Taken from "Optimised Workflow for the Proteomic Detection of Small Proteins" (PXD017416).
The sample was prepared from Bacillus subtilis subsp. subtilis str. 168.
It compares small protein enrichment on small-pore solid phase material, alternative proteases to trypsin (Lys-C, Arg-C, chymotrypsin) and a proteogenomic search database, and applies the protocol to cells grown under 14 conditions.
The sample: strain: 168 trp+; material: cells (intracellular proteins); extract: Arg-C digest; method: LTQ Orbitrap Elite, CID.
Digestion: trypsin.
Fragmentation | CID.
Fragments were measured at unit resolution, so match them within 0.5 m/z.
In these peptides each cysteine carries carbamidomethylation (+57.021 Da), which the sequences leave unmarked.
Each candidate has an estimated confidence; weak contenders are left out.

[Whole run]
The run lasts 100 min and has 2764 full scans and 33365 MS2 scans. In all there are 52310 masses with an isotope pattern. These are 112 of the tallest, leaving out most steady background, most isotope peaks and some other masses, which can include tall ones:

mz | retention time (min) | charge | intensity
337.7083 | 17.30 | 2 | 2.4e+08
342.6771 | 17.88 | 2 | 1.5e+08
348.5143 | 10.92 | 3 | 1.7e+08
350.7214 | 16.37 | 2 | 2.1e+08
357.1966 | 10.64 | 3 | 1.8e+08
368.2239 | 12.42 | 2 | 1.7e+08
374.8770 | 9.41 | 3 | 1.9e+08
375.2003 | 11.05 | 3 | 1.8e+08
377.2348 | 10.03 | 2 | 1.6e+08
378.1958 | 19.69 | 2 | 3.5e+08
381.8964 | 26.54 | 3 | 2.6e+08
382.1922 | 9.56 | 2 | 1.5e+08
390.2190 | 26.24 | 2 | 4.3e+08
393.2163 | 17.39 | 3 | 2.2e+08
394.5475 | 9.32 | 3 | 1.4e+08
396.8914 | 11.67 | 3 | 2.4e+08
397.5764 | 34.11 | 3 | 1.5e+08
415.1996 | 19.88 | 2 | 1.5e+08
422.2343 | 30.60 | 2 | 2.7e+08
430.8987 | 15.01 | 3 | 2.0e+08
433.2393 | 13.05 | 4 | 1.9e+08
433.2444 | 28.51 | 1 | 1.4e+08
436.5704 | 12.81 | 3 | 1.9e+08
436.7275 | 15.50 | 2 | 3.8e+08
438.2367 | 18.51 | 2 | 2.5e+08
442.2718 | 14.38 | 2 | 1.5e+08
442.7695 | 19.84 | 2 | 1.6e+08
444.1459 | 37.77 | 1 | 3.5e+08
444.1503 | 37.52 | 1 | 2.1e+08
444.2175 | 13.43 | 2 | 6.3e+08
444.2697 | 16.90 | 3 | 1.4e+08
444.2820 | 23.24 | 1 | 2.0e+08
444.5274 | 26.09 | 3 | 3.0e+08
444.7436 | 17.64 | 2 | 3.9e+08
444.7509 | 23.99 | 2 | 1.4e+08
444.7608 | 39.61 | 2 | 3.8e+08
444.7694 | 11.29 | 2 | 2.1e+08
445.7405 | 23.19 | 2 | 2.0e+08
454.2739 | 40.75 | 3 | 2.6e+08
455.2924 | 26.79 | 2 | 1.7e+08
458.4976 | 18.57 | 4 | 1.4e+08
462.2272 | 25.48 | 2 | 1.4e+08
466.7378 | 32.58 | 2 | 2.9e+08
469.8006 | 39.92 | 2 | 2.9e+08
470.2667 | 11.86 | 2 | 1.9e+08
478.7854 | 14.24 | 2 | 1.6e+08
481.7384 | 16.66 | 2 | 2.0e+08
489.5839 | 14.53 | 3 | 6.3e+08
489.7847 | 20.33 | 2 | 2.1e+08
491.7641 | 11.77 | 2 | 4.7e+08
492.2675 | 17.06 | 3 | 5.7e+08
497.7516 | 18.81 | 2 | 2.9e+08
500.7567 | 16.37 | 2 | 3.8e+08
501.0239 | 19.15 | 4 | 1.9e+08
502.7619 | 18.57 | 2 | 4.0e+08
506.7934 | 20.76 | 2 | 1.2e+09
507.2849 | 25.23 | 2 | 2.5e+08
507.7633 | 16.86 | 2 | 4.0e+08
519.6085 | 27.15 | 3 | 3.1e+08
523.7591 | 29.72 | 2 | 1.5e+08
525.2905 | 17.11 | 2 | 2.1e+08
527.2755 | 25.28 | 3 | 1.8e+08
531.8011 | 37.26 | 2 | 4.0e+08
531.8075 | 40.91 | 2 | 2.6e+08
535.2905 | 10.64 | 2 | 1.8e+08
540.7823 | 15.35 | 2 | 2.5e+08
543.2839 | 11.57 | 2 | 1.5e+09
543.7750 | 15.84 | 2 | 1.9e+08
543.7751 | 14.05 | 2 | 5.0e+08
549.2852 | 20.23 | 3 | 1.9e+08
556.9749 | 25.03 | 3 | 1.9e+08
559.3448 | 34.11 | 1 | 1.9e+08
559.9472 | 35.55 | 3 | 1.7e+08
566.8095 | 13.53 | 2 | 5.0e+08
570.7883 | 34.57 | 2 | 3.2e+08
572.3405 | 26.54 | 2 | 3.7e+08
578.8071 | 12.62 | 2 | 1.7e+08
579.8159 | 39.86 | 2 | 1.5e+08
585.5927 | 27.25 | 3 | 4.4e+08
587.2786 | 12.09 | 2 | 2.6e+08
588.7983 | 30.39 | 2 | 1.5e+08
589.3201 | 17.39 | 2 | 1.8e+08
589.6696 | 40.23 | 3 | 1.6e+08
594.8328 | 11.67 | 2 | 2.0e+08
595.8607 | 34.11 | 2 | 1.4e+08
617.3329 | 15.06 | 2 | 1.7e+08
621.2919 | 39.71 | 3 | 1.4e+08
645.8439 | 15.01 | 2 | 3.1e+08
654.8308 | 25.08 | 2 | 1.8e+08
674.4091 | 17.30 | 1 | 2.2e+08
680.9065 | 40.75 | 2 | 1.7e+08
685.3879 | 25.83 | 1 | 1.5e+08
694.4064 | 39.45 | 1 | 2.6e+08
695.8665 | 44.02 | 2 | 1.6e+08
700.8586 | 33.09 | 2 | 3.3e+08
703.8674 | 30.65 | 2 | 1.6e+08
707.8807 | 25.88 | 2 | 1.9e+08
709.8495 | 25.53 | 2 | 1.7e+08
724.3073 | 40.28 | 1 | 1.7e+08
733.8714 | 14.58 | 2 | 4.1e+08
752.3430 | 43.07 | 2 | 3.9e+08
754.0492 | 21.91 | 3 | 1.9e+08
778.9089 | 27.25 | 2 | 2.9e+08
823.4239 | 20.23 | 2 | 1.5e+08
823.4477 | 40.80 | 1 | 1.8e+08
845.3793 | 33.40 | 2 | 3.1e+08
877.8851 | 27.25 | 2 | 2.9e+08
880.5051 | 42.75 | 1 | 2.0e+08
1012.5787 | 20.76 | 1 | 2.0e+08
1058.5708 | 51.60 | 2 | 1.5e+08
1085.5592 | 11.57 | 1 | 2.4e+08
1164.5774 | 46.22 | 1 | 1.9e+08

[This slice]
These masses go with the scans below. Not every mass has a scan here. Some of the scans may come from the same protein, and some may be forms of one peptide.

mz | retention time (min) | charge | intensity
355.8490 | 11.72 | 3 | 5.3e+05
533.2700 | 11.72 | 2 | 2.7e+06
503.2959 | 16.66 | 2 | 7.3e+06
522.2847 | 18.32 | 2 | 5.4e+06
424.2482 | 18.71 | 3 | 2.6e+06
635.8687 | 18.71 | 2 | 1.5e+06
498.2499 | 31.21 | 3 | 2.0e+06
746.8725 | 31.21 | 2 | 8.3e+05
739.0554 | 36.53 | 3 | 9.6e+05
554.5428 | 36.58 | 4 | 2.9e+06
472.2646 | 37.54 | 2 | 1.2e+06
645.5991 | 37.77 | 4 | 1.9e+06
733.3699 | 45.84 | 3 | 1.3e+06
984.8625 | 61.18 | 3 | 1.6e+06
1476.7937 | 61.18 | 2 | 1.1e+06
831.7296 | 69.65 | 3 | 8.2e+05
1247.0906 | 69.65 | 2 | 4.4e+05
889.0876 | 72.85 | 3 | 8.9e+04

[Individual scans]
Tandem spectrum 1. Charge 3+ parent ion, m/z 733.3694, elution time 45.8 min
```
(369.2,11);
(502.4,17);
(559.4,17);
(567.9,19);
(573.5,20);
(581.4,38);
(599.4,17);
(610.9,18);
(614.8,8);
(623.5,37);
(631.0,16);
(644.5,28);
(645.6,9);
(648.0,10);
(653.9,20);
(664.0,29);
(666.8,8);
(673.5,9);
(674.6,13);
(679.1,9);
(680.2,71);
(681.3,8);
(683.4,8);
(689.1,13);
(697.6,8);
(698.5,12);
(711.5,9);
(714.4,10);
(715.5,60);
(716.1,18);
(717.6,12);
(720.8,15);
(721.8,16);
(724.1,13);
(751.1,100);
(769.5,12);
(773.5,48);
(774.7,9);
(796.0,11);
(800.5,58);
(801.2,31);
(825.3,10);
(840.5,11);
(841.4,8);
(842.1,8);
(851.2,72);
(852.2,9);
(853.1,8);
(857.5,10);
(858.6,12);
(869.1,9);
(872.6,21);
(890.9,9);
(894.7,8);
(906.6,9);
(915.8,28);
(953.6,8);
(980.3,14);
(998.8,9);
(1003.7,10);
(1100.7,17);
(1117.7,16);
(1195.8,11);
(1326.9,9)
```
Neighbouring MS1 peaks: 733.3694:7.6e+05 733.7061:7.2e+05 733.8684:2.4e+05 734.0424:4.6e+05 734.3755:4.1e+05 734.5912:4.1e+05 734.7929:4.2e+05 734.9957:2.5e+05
Peak labels:
* 502.4 = y4
* 573.5 = y5 +A
* 644.5 = y6 +A
* 773.5 = y7 +E
* 872.6 = y8 +V
* 1117.7 = y10 +NM
* 559.4 = y10^2+
* 623.5 = y11^2+ +K
* 680.2 = y12^2+ +L
* 715.5 = y13^2+ +A
* 751.1 = y14^2+ +A
* 800.5 = y15^2+ +V
* 851.2 = y16^2+ +T
* 915.8 = y17^2+ +E
* 980.3 = y18^2+ +E
* 369.2 = b3 +[-17.0265]-QQE
* 599.4 = b5 +ET
* 698.5 = b6 +V
* 840.5 = b8 +AA
* 953.6 = b9 +L
* 1195.8 = b11 +KN
* 1326.9 = b12 +M
* 664.0 = b12^2+
* 842.1 = y16-H2O^2+
* 581.4 = b5-H2O
* 1003.7 = y9 or b19-H2O^2+
* 645.6 = y6 iso1
* 774.7 = y7 iso1
Likeliest peptide: [-17.0265]-QQEETVAALKNMVEAAKQAR, probability 99%
Protein: 5-methyltetrahydropteroyltriglutamate--homocysteine methyltransferase (metE, P80877)

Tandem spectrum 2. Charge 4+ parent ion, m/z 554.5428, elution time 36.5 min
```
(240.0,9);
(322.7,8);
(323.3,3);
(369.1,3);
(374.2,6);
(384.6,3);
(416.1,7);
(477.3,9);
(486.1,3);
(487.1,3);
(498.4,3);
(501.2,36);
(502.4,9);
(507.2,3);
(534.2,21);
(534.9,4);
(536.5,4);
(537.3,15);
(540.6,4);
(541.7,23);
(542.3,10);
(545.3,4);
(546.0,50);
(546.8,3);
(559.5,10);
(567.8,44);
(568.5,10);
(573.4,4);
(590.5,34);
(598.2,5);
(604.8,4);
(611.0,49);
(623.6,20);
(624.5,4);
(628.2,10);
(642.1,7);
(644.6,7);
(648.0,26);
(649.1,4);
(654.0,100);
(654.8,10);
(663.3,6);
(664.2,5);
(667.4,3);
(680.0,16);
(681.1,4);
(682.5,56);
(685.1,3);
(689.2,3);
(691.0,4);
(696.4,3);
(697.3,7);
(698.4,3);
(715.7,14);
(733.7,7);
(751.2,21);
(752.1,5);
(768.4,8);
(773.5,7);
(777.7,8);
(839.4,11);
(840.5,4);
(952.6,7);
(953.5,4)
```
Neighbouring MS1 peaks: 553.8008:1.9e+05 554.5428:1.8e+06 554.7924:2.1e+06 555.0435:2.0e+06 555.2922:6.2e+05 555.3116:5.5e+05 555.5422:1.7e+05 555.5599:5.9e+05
Against scan 1, the neutral mass is about 17.06 Da heavier. The peaks in common include that scan's y5, y7, y10^2+, y11^2+, y12^2+, y13^2+ and y14^2+.
Peak labels:
* 374.2 = y3 +QAR
* 573.4 = y5 +AK
* 322.7 = y6^2+ +A
* 773.5 = y7 +E
* 559.5 = y10^2+ +NMV
* 623.6 = y11^2+ +K
* 680.0 = y12^2+ +L
* 715.7 = y13^2+ +A
* 751.2 = y14^2+ +A
* 501.2 = y14^3+
* 534.2 = y15^3+ +V
* 567.8 = y16^3+ +T
* 611.0 = y17^3+ +E
* 654.0 = y18^3+ +E
* 240.0 = b2-NH3
* 369.1 = b3-NH3
* 697.3 = b6-H2O
* 768.4 = b7-H2O
* 839.4 = b8-H2O
* 698.4 = b6-H2O iso1
* 840.5 = b8-H2O iso1
Likeliest peptide: QQEETVAALKNMVEAAKQAR, probability 99%
Protein: 5-methyltetrahydropteroyltriglutamate--homocysteine methyltransferase (metE, P80877)

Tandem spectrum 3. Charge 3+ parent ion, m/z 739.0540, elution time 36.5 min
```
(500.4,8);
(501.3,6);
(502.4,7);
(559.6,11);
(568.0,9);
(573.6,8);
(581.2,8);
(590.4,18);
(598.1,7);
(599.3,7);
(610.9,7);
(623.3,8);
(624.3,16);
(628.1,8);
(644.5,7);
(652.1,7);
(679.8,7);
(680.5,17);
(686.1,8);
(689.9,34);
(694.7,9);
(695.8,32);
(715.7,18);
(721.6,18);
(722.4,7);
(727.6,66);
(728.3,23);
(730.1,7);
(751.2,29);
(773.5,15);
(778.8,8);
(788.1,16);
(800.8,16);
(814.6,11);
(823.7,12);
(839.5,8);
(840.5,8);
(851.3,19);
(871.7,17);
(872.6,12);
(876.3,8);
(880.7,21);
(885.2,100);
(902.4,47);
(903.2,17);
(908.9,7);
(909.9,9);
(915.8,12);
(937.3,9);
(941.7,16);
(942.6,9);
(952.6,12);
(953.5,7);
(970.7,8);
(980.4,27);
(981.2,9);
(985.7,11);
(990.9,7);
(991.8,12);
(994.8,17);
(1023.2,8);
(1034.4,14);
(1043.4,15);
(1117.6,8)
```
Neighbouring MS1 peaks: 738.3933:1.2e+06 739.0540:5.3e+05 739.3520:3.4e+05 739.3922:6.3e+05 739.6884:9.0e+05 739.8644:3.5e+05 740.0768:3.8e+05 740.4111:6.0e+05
The same neutral mass as scan 2, at another charge and at about the same time. Shared peaks include scan 2's y7, y10^2+, y11^2+, y12^2+, y13^2+ and y14^2+.
Peak labels:
* 644.5 = y6
* 773.5 = y7 +E
* 1117.6 = y10 +NMV
* 559.6 = y10^2+
* 623.3 = y11^2+ +K
* 679.8 = y12^2+ +L
* 715.7 = y13^2+ +A
* 751.2 = y14^2+ +A
* 800.8 = y15^2+ +V
* 851.3 = y16^2+ +T
* 915.8 = y17^2+ +E
* 980.4 = y18^2+ +E
* 985.7 = b18^2+
* 839.5 = b8-H2O
* 952.6 = b9-H2O
Likeliest peptide: QQEETVAALKNMVEAAKQAR, probability 99%
Protein: 5-methyltetrahydropteroyltriglutamate--homocysteine methyltransferase (metE, P80877)

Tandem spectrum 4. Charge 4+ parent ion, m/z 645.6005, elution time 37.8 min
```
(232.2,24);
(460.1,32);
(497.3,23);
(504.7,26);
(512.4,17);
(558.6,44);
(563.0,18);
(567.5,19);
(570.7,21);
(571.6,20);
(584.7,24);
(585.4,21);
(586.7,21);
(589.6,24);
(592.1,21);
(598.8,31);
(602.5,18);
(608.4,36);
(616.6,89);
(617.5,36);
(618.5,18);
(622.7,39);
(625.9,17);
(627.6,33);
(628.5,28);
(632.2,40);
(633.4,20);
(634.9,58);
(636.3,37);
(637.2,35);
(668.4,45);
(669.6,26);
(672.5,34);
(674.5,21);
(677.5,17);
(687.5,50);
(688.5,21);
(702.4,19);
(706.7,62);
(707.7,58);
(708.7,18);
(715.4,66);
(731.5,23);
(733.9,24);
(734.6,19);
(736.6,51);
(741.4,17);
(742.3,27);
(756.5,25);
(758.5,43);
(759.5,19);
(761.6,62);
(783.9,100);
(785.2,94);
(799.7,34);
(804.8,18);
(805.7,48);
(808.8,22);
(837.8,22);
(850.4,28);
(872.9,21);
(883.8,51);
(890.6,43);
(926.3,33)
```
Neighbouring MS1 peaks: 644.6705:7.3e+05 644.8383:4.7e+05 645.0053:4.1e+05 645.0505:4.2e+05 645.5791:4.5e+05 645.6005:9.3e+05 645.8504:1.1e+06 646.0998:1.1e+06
Peak labels:
* 232.2 = y2 +GR
* 460.1 = y4 +ID
* 616.6 = y6 +GV
* 687.5 = y7 +A
* 758.5 = y8 +A
* 706.7 = y14^2+
* 808.8 = y16^2+ +GF
* 785.2 = y22^3+
* 805.7 = b14^2+
* 608.4 = b16^3+ +VL
* 783.9 = b22^3+
* 741.4 = b13^2+ or y8-NH3
* 617.5 = y6 iso1
* 688.5 = y7 iso1
* 759.5 = y8 iso1
Likeliest peptide: NLEQLKTHGFPTDKVLAAGVIDGR, probability 99%
Protein: 5-methyltetrahydropteroyltriglutamate--homocysteine methyltransferase (metE, P80877)

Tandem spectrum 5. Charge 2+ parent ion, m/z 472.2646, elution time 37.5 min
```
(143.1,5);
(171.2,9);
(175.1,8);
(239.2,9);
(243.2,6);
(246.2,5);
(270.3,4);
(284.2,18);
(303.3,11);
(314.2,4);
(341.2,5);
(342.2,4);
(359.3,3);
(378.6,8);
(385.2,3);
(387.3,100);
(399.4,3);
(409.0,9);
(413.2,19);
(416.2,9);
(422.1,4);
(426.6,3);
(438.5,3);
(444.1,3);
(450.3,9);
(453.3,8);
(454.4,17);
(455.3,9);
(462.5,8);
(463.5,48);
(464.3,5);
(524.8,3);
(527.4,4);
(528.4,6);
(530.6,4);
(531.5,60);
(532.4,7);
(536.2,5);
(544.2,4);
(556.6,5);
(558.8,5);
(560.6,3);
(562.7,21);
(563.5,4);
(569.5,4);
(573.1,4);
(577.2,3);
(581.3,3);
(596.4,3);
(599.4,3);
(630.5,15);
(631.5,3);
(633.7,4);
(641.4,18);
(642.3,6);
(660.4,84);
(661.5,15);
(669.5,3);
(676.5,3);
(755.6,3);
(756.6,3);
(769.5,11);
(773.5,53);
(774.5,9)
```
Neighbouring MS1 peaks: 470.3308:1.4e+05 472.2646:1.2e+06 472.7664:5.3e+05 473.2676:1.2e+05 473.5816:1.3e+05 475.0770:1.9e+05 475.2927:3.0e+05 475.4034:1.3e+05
Peak labels:
* 175.1 = y1 +R
* 303.3 = y2 +Q
* 416.2 = y3 +L
* 531.5 = y4 +D
* 660.4 = y5 +E
* 773.5 = y6 +L
* 387.3 = y6^2+
* 171.2 = b2 +GL
* 284.2 = b3 +L
* 413.2 = b4 +E
* 528.4 = b5 +D
* 641.4 = b6 +L
* 769.5 = b7 +Q
* 143.1 = a2
* 463.5 = precursor-H2O^2+
* 532.4 = y4 iso1
* 661.5 = y5 iso1
* 774.5 = y6 iso1
Likeliest peptide: GLLEDLQR, probability 99%
Protein: Bifunctional homocysteine S-methyltransferase/5,10-methylenetetrahydrofolate reductase (yitJ, O06745)

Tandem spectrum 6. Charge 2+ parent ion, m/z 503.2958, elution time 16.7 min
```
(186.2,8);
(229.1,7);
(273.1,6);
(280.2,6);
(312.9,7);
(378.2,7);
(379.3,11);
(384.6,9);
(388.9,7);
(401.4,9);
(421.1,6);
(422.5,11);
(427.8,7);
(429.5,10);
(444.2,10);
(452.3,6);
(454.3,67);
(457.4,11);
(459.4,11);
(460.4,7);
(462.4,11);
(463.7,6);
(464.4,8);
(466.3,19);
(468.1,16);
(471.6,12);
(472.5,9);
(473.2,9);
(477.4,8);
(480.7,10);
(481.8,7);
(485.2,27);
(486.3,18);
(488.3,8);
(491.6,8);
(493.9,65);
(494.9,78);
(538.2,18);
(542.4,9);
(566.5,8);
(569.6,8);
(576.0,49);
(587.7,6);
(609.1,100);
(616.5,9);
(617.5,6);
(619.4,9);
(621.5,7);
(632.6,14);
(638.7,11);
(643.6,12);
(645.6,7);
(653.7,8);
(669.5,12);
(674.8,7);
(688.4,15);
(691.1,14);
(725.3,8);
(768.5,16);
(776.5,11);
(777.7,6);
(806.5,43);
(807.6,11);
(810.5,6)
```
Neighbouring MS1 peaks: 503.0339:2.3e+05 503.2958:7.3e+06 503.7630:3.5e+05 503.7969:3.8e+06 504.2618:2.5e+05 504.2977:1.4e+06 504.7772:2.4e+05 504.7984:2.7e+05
Peak labels: -
Likeliest peptide: unknown

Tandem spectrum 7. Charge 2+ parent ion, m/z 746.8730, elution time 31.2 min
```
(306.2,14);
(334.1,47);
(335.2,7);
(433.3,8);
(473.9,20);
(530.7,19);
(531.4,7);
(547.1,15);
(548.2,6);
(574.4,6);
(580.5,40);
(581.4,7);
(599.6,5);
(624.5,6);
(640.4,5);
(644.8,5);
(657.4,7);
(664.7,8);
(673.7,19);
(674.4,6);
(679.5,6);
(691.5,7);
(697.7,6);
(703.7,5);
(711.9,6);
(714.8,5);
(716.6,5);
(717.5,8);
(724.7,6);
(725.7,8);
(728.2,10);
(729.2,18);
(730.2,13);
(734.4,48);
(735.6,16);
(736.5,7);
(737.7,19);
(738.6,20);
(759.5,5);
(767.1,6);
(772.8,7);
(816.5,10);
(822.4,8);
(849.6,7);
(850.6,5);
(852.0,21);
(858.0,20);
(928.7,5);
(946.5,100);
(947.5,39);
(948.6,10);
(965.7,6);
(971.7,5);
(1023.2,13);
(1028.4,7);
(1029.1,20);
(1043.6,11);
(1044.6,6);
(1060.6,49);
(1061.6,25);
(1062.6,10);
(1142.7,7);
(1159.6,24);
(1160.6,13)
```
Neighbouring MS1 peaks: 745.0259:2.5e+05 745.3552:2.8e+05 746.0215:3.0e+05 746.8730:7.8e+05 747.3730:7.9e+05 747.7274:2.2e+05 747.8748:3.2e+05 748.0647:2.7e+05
Peak labels:
* 574.4 = y5
* 734.4 = y6 +C
* 849.6 = y7 +D
* 946.5 = y8 +P
* 473.9 = y8^2+
* 1060.6 = y9 +N
* 530.7 = y9^2+
* 1159.6 = y10 +V
* 580.5 = y10^2+
* 673.7 = y11^2+ +W
* 334.1 = b2 +FW
* 433.3 = b3 +V
* 759.5 = b6 +NPD
* 1043.6 = y9-NH3
* 306.2 = a2
* 735.6 = y6 iso1
* 947.5 = y8 iso1
* 1044.6 = y9-NH3 iso1
* 1061.6 = y9 iso1
* 1160.6 = y10 iso1
Likeliest peptide: FWVNPDCGLKTR, probability 99%
Protein: 5-methyltetrahydropteroyltriglutamate--homocysteine methyltransferase (metE, P80877)

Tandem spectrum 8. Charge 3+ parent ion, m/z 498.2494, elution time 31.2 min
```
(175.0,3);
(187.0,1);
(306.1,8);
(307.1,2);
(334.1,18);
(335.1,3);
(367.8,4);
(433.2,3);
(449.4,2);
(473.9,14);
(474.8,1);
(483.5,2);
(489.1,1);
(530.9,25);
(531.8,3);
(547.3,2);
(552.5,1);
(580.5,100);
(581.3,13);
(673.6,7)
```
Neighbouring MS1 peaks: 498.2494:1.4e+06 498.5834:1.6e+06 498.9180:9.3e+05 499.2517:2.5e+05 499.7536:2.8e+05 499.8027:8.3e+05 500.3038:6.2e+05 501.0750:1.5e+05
The same neutral mass as scan 7, in a different charge state and at about the same time. Shared peaks include that scan's b2, b3, y8^2+, y9^2+, y10^2+ and y11^2+.
Peak labels:
* 175.0 = y1 +R
* 367.8 = y6^2+
* 473.9 = y8^2+ +PD
* 530.9 = y9^2+ +N
* 580.5 = y10^2+ +V
* 673.6 = y11^2+ +W
* 334.1 = b2 +FW
* 433.2 = b3 +V
* 547.3 = b4 +N
* 306.1 = a2
Likeliest peptide: FWVNPDCGLKTR, probability 99%
Protein: 5-methyltetrahydropteroyltriglutamate--homocysteine methyltransferase (metE, P80877)

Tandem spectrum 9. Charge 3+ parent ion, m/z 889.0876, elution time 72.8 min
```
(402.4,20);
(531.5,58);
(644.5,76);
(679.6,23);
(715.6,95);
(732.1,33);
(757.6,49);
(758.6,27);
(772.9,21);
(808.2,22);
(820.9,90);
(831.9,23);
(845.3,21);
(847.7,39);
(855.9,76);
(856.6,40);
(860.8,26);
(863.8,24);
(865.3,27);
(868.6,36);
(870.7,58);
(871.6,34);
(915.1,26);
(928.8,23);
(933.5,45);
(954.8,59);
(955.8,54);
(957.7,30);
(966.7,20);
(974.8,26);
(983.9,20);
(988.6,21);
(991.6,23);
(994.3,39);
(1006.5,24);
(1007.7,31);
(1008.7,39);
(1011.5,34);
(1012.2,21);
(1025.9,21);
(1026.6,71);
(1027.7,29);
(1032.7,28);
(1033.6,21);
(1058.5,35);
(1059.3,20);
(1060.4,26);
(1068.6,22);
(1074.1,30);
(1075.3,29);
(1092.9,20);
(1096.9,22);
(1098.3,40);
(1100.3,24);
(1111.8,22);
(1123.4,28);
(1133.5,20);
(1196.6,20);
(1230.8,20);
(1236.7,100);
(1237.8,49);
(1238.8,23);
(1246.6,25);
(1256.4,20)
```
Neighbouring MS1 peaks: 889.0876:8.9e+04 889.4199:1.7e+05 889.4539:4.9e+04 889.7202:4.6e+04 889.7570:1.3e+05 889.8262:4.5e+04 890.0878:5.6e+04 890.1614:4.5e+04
Peak labels:
* 402.4 = y3 +NLR
* 531.5 = y4 +E
* 644.5 = y5 +I
* 757.6 = y6 +L
* 957.7 = y8 +AE
* 715.6 = y12^2+
* 820.9 = y14^2+ +PL
* 855.9 = y15^2+ +A
* 994.3 = y17^2+ +FE
* 1058.5 = y18^2+ +E
* 1026.6 = b9
* 1236.7 = b11 +PL
* 732.1 = b13^2+ +PE
* 1011.5 = b18^2+
* 758.6 = y6 iso1
* 1027.7 = b9 iso1
* 1237.8 = b11 iso1
Likeliest peptide: TGEYVEFEAPLPEDMAELIENLR, probability 99%
Protein: Uncharacterized RNA pseudouridine synthase YlyB (ylyB, Q45480)

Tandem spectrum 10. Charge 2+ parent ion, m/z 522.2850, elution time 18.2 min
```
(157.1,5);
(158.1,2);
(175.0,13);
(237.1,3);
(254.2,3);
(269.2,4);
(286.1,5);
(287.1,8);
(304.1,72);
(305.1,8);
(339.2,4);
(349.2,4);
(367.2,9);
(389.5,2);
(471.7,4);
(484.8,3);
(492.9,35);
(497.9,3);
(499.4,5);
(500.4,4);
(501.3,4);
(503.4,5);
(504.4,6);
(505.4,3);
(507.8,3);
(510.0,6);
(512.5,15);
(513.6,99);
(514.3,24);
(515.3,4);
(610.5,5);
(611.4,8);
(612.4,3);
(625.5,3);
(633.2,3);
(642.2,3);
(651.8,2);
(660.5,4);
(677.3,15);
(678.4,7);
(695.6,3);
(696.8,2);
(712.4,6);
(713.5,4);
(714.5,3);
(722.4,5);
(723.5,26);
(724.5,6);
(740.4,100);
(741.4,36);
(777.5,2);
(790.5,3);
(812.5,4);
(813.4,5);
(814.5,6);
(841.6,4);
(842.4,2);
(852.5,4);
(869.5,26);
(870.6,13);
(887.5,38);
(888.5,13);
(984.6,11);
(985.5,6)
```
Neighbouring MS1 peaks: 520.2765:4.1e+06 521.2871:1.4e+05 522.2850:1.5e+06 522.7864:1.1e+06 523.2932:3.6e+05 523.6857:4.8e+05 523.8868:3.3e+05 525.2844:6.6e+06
Peak labels:
* 175.0 = y1 +R
* 304.1 = y2 +E
* 677.3 = y5 +PFE
* 790.5 = y6 +I
* 887.5 = y7 +P
* 254.2 = b2 +RP
* 367.2 = b3 +I
* 611.4 = b5 +PF
* 740.4 = b6 +E
* 869.5 = b7 +E
* 157.1 = y1-H2O
* 286.1 = y2-H2O
* 287.1 = y2-NH3
* 237.1 = b2-NH3
* 349.2 = b3-H2O
* 722.4 = b6-H2O
* 723.5 = b6-NH3
* 852.5 = b7-NH3
* 712.4 = a6
* 513.6 = precursor-H2O^2+
* 514.3 = precursor-NH3^2+
* 612.4 = b5 iso1
* 678.4 = y5 iso1
* 724.5 = b6-NH3 iso1
* 741.4 = b6 iso1
* 870.6 = b7 iso1
* 888.5 = y7 iso1
Likeliest peptide: RPIPFEER, probability 99%
Protein: 5-methyltetrahydropteroyltriglutamate--homocysteine methyltransferase (metE, P80877)

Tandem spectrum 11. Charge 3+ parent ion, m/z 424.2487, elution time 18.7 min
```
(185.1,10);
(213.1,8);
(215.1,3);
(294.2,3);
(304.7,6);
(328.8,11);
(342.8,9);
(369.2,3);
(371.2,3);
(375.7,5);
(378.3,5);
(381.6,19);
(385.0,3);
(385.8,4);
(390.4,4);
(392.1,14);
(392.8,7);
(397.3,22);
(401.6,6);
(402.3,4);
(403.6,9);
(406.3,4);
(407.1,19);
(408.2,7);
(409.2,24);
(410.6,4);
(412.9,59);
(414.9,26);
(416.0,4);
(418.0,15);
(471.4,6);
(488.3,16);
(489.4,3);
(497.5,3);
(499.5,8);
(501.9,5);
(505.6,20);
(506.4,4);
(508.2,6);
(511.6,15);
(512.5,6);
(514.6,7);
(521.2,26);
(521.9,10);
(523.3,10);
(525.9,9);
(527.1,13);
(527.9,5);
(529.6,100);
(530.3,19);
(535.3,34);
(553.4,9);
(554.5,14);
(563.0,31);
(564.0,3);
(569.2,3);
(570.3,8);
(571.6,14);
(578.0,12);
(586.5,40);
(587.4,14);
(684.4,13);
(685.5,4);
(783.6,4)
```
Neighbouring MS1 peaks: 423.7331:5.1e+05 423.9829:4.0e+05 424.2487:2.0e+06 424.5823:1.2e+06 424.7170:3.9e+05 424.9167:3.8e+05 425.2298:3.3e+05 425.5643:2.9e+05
Peak labels:
* 488.3 = y4
* 294.2 = y5^2+ +V
* 403.6 = y7^2+ +SM
* 529.6 = y9^2+ +RP
* 586.5 = y10^2+ +I
* 213.1 = b2 +VI
* 369.2 = b3 +R
* 553.4 = b5 +PS
* 684.4 = b6 +M
* 342.8 = b6^2+
* 783.6 = b7 +V
* 563.0 = b10^2+ +KVN
* 185.1 = b3^2+ or a2
* 489.4 = y4 iso1
* 685.5 = b6 iso1
Likeliest peptide: VIRPSMVKVNQ, probability 99%
Protein: Protein GrpE (grpE, P15874)

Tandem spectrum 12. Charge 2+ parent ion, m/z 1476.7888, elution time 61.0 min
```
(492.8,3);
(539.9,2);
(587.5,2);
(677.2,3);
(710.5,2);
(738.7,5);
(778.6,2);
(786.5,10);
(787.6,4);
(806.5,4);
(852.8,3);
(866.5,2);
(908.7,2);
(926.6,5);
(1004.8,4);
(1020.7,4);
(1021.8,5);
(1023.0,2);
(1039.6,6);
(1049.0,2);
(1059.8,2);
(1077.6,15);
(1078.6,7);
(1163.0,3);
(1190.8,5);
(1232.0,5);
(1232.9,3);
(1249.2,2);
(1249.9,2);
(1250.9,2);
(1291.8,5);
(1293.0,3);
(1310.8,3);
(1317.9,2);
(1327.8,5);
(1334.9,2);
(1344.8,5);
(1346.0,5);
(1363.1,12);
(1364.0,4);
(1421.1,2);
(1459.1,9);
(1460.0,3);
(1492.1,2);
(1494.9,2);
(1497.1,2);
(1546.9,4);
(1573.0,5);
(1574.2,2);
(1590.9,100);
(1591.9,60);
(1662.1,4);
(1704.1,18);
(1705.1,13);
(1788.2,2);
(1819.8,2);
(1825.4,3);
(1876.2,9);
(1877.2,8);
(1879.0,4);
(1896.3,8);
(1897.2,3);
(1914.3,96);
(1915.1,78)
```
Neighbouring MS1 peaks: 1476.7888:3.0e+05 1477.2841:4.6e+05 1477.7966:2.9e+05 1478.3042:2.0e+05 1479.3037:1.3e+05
Peak labels:
* 786.5 = y7
* 1020.7 = y9 +SF
* 1077.6 = y10 +G
* 1190.8 = y11 +I
* 1291.8 = y12 +T
* 1590.9 = y15 +PTT
* 1704.1 = y16 +L
* 1914.3 = y18 +PL
* 926.6 = b9
* 1039.6 = b10 +L
* 1249.9 = b12 +PL
* 1363.1 = b13 +L
* 1662.1 = b16 +PTT
* 1876.2 = b18 +TI
* 1059.8 = y10-H2O
* 1573.0 = y15-H2O
* 1896.3 = y18-H2O
* 908.7 = b9-H2O
* 1021.8 = b10-H2O
* 1232.0 = b12-H2O
* 1344.8 = b13-H2O
* 787.6 = y7 iso1
* 1078.6 = y10 iso1
* 1250.9 = b12 iso1
* 1364.0 = b13 iso1
* 1574.2 = y15-H2O iso1
* 1591.9 = y15 iso1
* 1705.1 = y16 iso1
* 1877.2 = b18 iso1
* 1915.1 = y18 iso1
Likeliest peptide: LALQNESLGLPLLPTTTIGSFPQSAEVR, probability 90%
Protein: 5-methyltetrahydropteroyltriglutamate--homocysteine methyltransferase (metE, P80877)

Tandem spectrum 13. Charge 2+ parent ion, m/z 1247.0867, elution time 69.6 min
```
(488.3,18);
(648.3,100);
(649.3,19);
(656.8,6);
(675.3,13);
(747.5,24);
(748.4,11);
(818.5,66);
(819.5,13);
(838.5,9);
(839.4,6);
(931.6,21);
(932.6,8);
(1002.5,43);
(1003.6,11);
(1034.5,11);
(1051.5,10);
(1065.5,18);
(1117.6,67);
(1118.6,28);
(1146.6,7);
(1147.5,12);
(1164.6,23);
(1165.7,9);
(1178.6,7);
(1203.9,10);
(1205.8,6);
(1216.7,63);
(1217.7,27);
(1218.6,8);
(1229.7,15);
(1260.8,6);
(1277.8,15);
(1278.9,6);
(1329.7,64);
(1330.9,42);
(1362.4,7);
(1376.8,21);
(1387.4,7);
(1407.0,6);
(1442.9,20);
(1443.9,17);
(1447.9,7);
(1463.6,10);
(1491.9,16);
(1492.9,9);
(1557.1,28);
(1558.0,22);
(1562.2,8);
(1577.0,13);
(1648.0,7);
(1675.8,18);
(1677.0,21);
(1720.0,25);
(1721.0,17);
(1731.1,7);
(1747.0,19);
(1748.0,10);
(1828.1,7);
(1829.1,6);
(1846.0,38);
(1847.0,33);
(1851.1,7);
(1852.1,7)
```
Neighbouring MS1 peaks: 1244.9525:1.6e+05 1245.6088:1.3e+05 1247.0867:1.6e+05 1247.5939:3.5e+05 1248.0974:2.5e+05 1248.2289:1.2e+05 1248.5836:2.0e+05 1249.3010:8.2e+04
Peak labels:
* 488.3 = y4
* 648.3 = y5 +C
* 747.5 = y6 +V
* 818.5 = y7 +A
* 931.6 = y8 +L
* 1002.5 = y9 +A
* 1117.6 = y10 +D
* 1216.7 = y11 +V
* 1329.7 = y12 +I
* 1442.9 = y13 +I
* 1557.1 = y14 +N
* 1720.0 = y15 +Y
* 1851.1 = y16 +M
* 1051.5 = b9
* 1164.6 = b10 +I
* 1277.8 = b11 +I
* 1376.8 = b12 +V
* 1491.9 = b13 +D
* 1675.8 = b15 +AL
* 1747.0 = b16 +A
* 1846.0 = b17 +V
* 1034.5 = b9-NH3
* 1146.6 = b10-H2O
* 1147.5 = b10-NH3
* 1828.1 = b17-H2O
* 1648.0 = a15
* 649.3 = y5 iso1
* 748.4 = y6 iso1
* 819.5 = y7 iso1
* 932.6 = y8 iso1
* 1003.6 = y9 iso1
* 1118.6 = y10 iso1
* 1165.7 = b10 iso1
* 1217.7 = y11 iso1
* 1278.9 = b11 iso1
* 1330.9 = y12 iso1
* 1443.9 = y13 iso1
* 1492.9 = b13 iso1
* 1558.0 = y14 iso1
* 1677.0 = b15 iso1
* 1721.0 = y15 iso1
* 1748.0 = b16 iso1
* 1847.0 = b17 iso1
* 1852.1 = y16 iso1
Likeliest peptide: VPSTEEMYNIIVDALAVCPTDR, probability 99%
Protein: 5-methyltetrahydropteroyltriglutamate--homocysteine methyltransferase (metE, P80877)

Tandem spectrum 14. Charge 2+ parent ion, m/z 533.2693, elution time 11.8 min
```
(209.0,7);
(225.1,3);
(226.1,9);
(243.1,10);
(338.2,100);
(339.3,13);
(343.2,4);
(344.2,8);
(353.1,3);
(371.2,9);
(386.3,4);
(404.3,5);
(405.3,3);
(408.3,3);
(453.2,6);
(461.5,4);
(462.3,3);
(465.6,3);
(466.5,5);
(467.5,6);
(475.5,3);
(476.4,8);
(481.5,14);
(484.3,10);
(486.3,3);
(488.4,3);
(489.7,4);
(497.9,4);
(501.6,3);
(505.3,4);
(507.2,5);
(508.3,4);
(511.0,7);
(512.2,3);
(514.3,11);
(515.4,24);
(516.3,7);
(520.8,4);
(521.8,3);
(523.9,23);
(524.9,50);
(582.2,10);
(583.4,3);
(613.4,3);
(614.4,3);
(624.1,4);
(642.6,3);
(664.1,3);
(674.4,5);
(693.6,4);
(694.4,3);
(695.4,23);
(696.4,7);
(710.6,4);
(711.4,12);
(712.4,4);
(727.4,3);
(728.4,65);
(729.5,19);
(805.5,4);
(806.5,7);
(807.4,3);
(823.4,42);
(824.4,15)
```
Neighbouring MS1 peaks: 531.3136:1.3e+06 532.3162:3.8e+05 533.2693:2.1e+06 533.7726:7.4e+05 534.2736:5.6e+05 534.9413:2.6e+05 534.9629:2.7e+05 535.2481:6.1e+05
Peak labels:
* 338.2 = y2 +YR
* 453.2 = y3 +D
* 582.2 = y4 +E
* 695.4 = y5 +L
* 823.4 = y6 +Q
* 476.4 = y7^2+ +K
* 243.1 = b2 +NK
* 371.2 = b3 +Q
* 484.3 = b4 +L
* 613.4 = b5 +E
* 728.4 = b6 +D
* 805.5 = y6-H2O
* 225.1 = b2-H2O
* 226.1 = b2-NH3
* 353.1 = b3-H2O
* 711.4 = b6-NH3
* 343.2 = a3
* 583.4 = y4 iso1
* 696.4 = y5 iso1
* 712.4 = b6-NH3 iso1
* 729.5 = b6 iso1
* 824.4 = y6 iso1
Likeliest peptide: NKQLEDYR, probability 99%
Protein: 5-methyltetrahydropteroyltriglutamate--homocysteine methyltransferase (metE, P80877)

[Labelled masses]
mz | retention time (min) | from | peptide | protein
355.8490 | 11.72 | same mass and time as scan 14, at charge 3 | NKQLEDYR | metE
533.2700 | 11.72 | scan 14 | NKQLEDYR | metE
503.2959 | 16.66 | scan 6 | unlabelled | -
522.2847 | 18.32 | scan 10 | RPIPFEER | metE
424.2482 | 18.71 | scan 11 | VIRPSMVKVNQ | grpE
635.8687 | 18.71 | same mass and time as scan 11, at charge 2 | VIRPSMVKVNQ | grpE
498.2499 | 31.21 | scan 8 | FWVNPDCGLKTR | metE
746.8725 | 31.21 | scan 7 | FWVNPDCGLKTR | metE
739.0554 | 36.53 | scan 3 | QQEETVAALKNMVEAAKQAR | metE
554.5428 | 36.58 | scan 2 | QQEETVAALKNMVEAAKQAR | metE
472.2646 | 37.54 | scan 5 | GLLEDLQR | yitJ
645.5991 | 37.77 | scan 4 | NLEQLKTHGFPTDKVLAAGVIDGR | metE
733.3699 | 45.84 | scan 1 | [-17.0265]-QQEETVAALKNMVEAAKQAR | metE
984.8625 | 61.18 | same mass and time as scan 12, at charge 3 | LALQNESLGLPLLPTTTIGSFPQSAEVR | metE
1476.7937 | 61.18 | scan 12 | LALQNESLGLPLLPTTTIGSFPQSAEVR | metE
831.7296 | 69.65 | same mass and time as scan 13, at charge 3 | VPSTEEMYNIIVDALAVCPTDR | metE
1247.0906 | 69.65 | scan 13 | VPSTEEMYNIIVDALAVCPTDR | metE
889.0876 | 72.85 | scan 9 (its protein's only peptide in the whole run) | TGEYVEFEAPLPEDMAELIENLR | ylyB (rests on one peptide)

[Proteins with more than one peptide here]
- Scans 1, 2, 3, 4, 7, 8, 10, 12, 13 and 14: 7 peptides of 5-methyltetrahydropteroyltriglutamate--homocysteine methyltransferase (metE, P80877). These scans cover residues 136-143, 269-292, 410-445 and 702-755 of its 762 residues.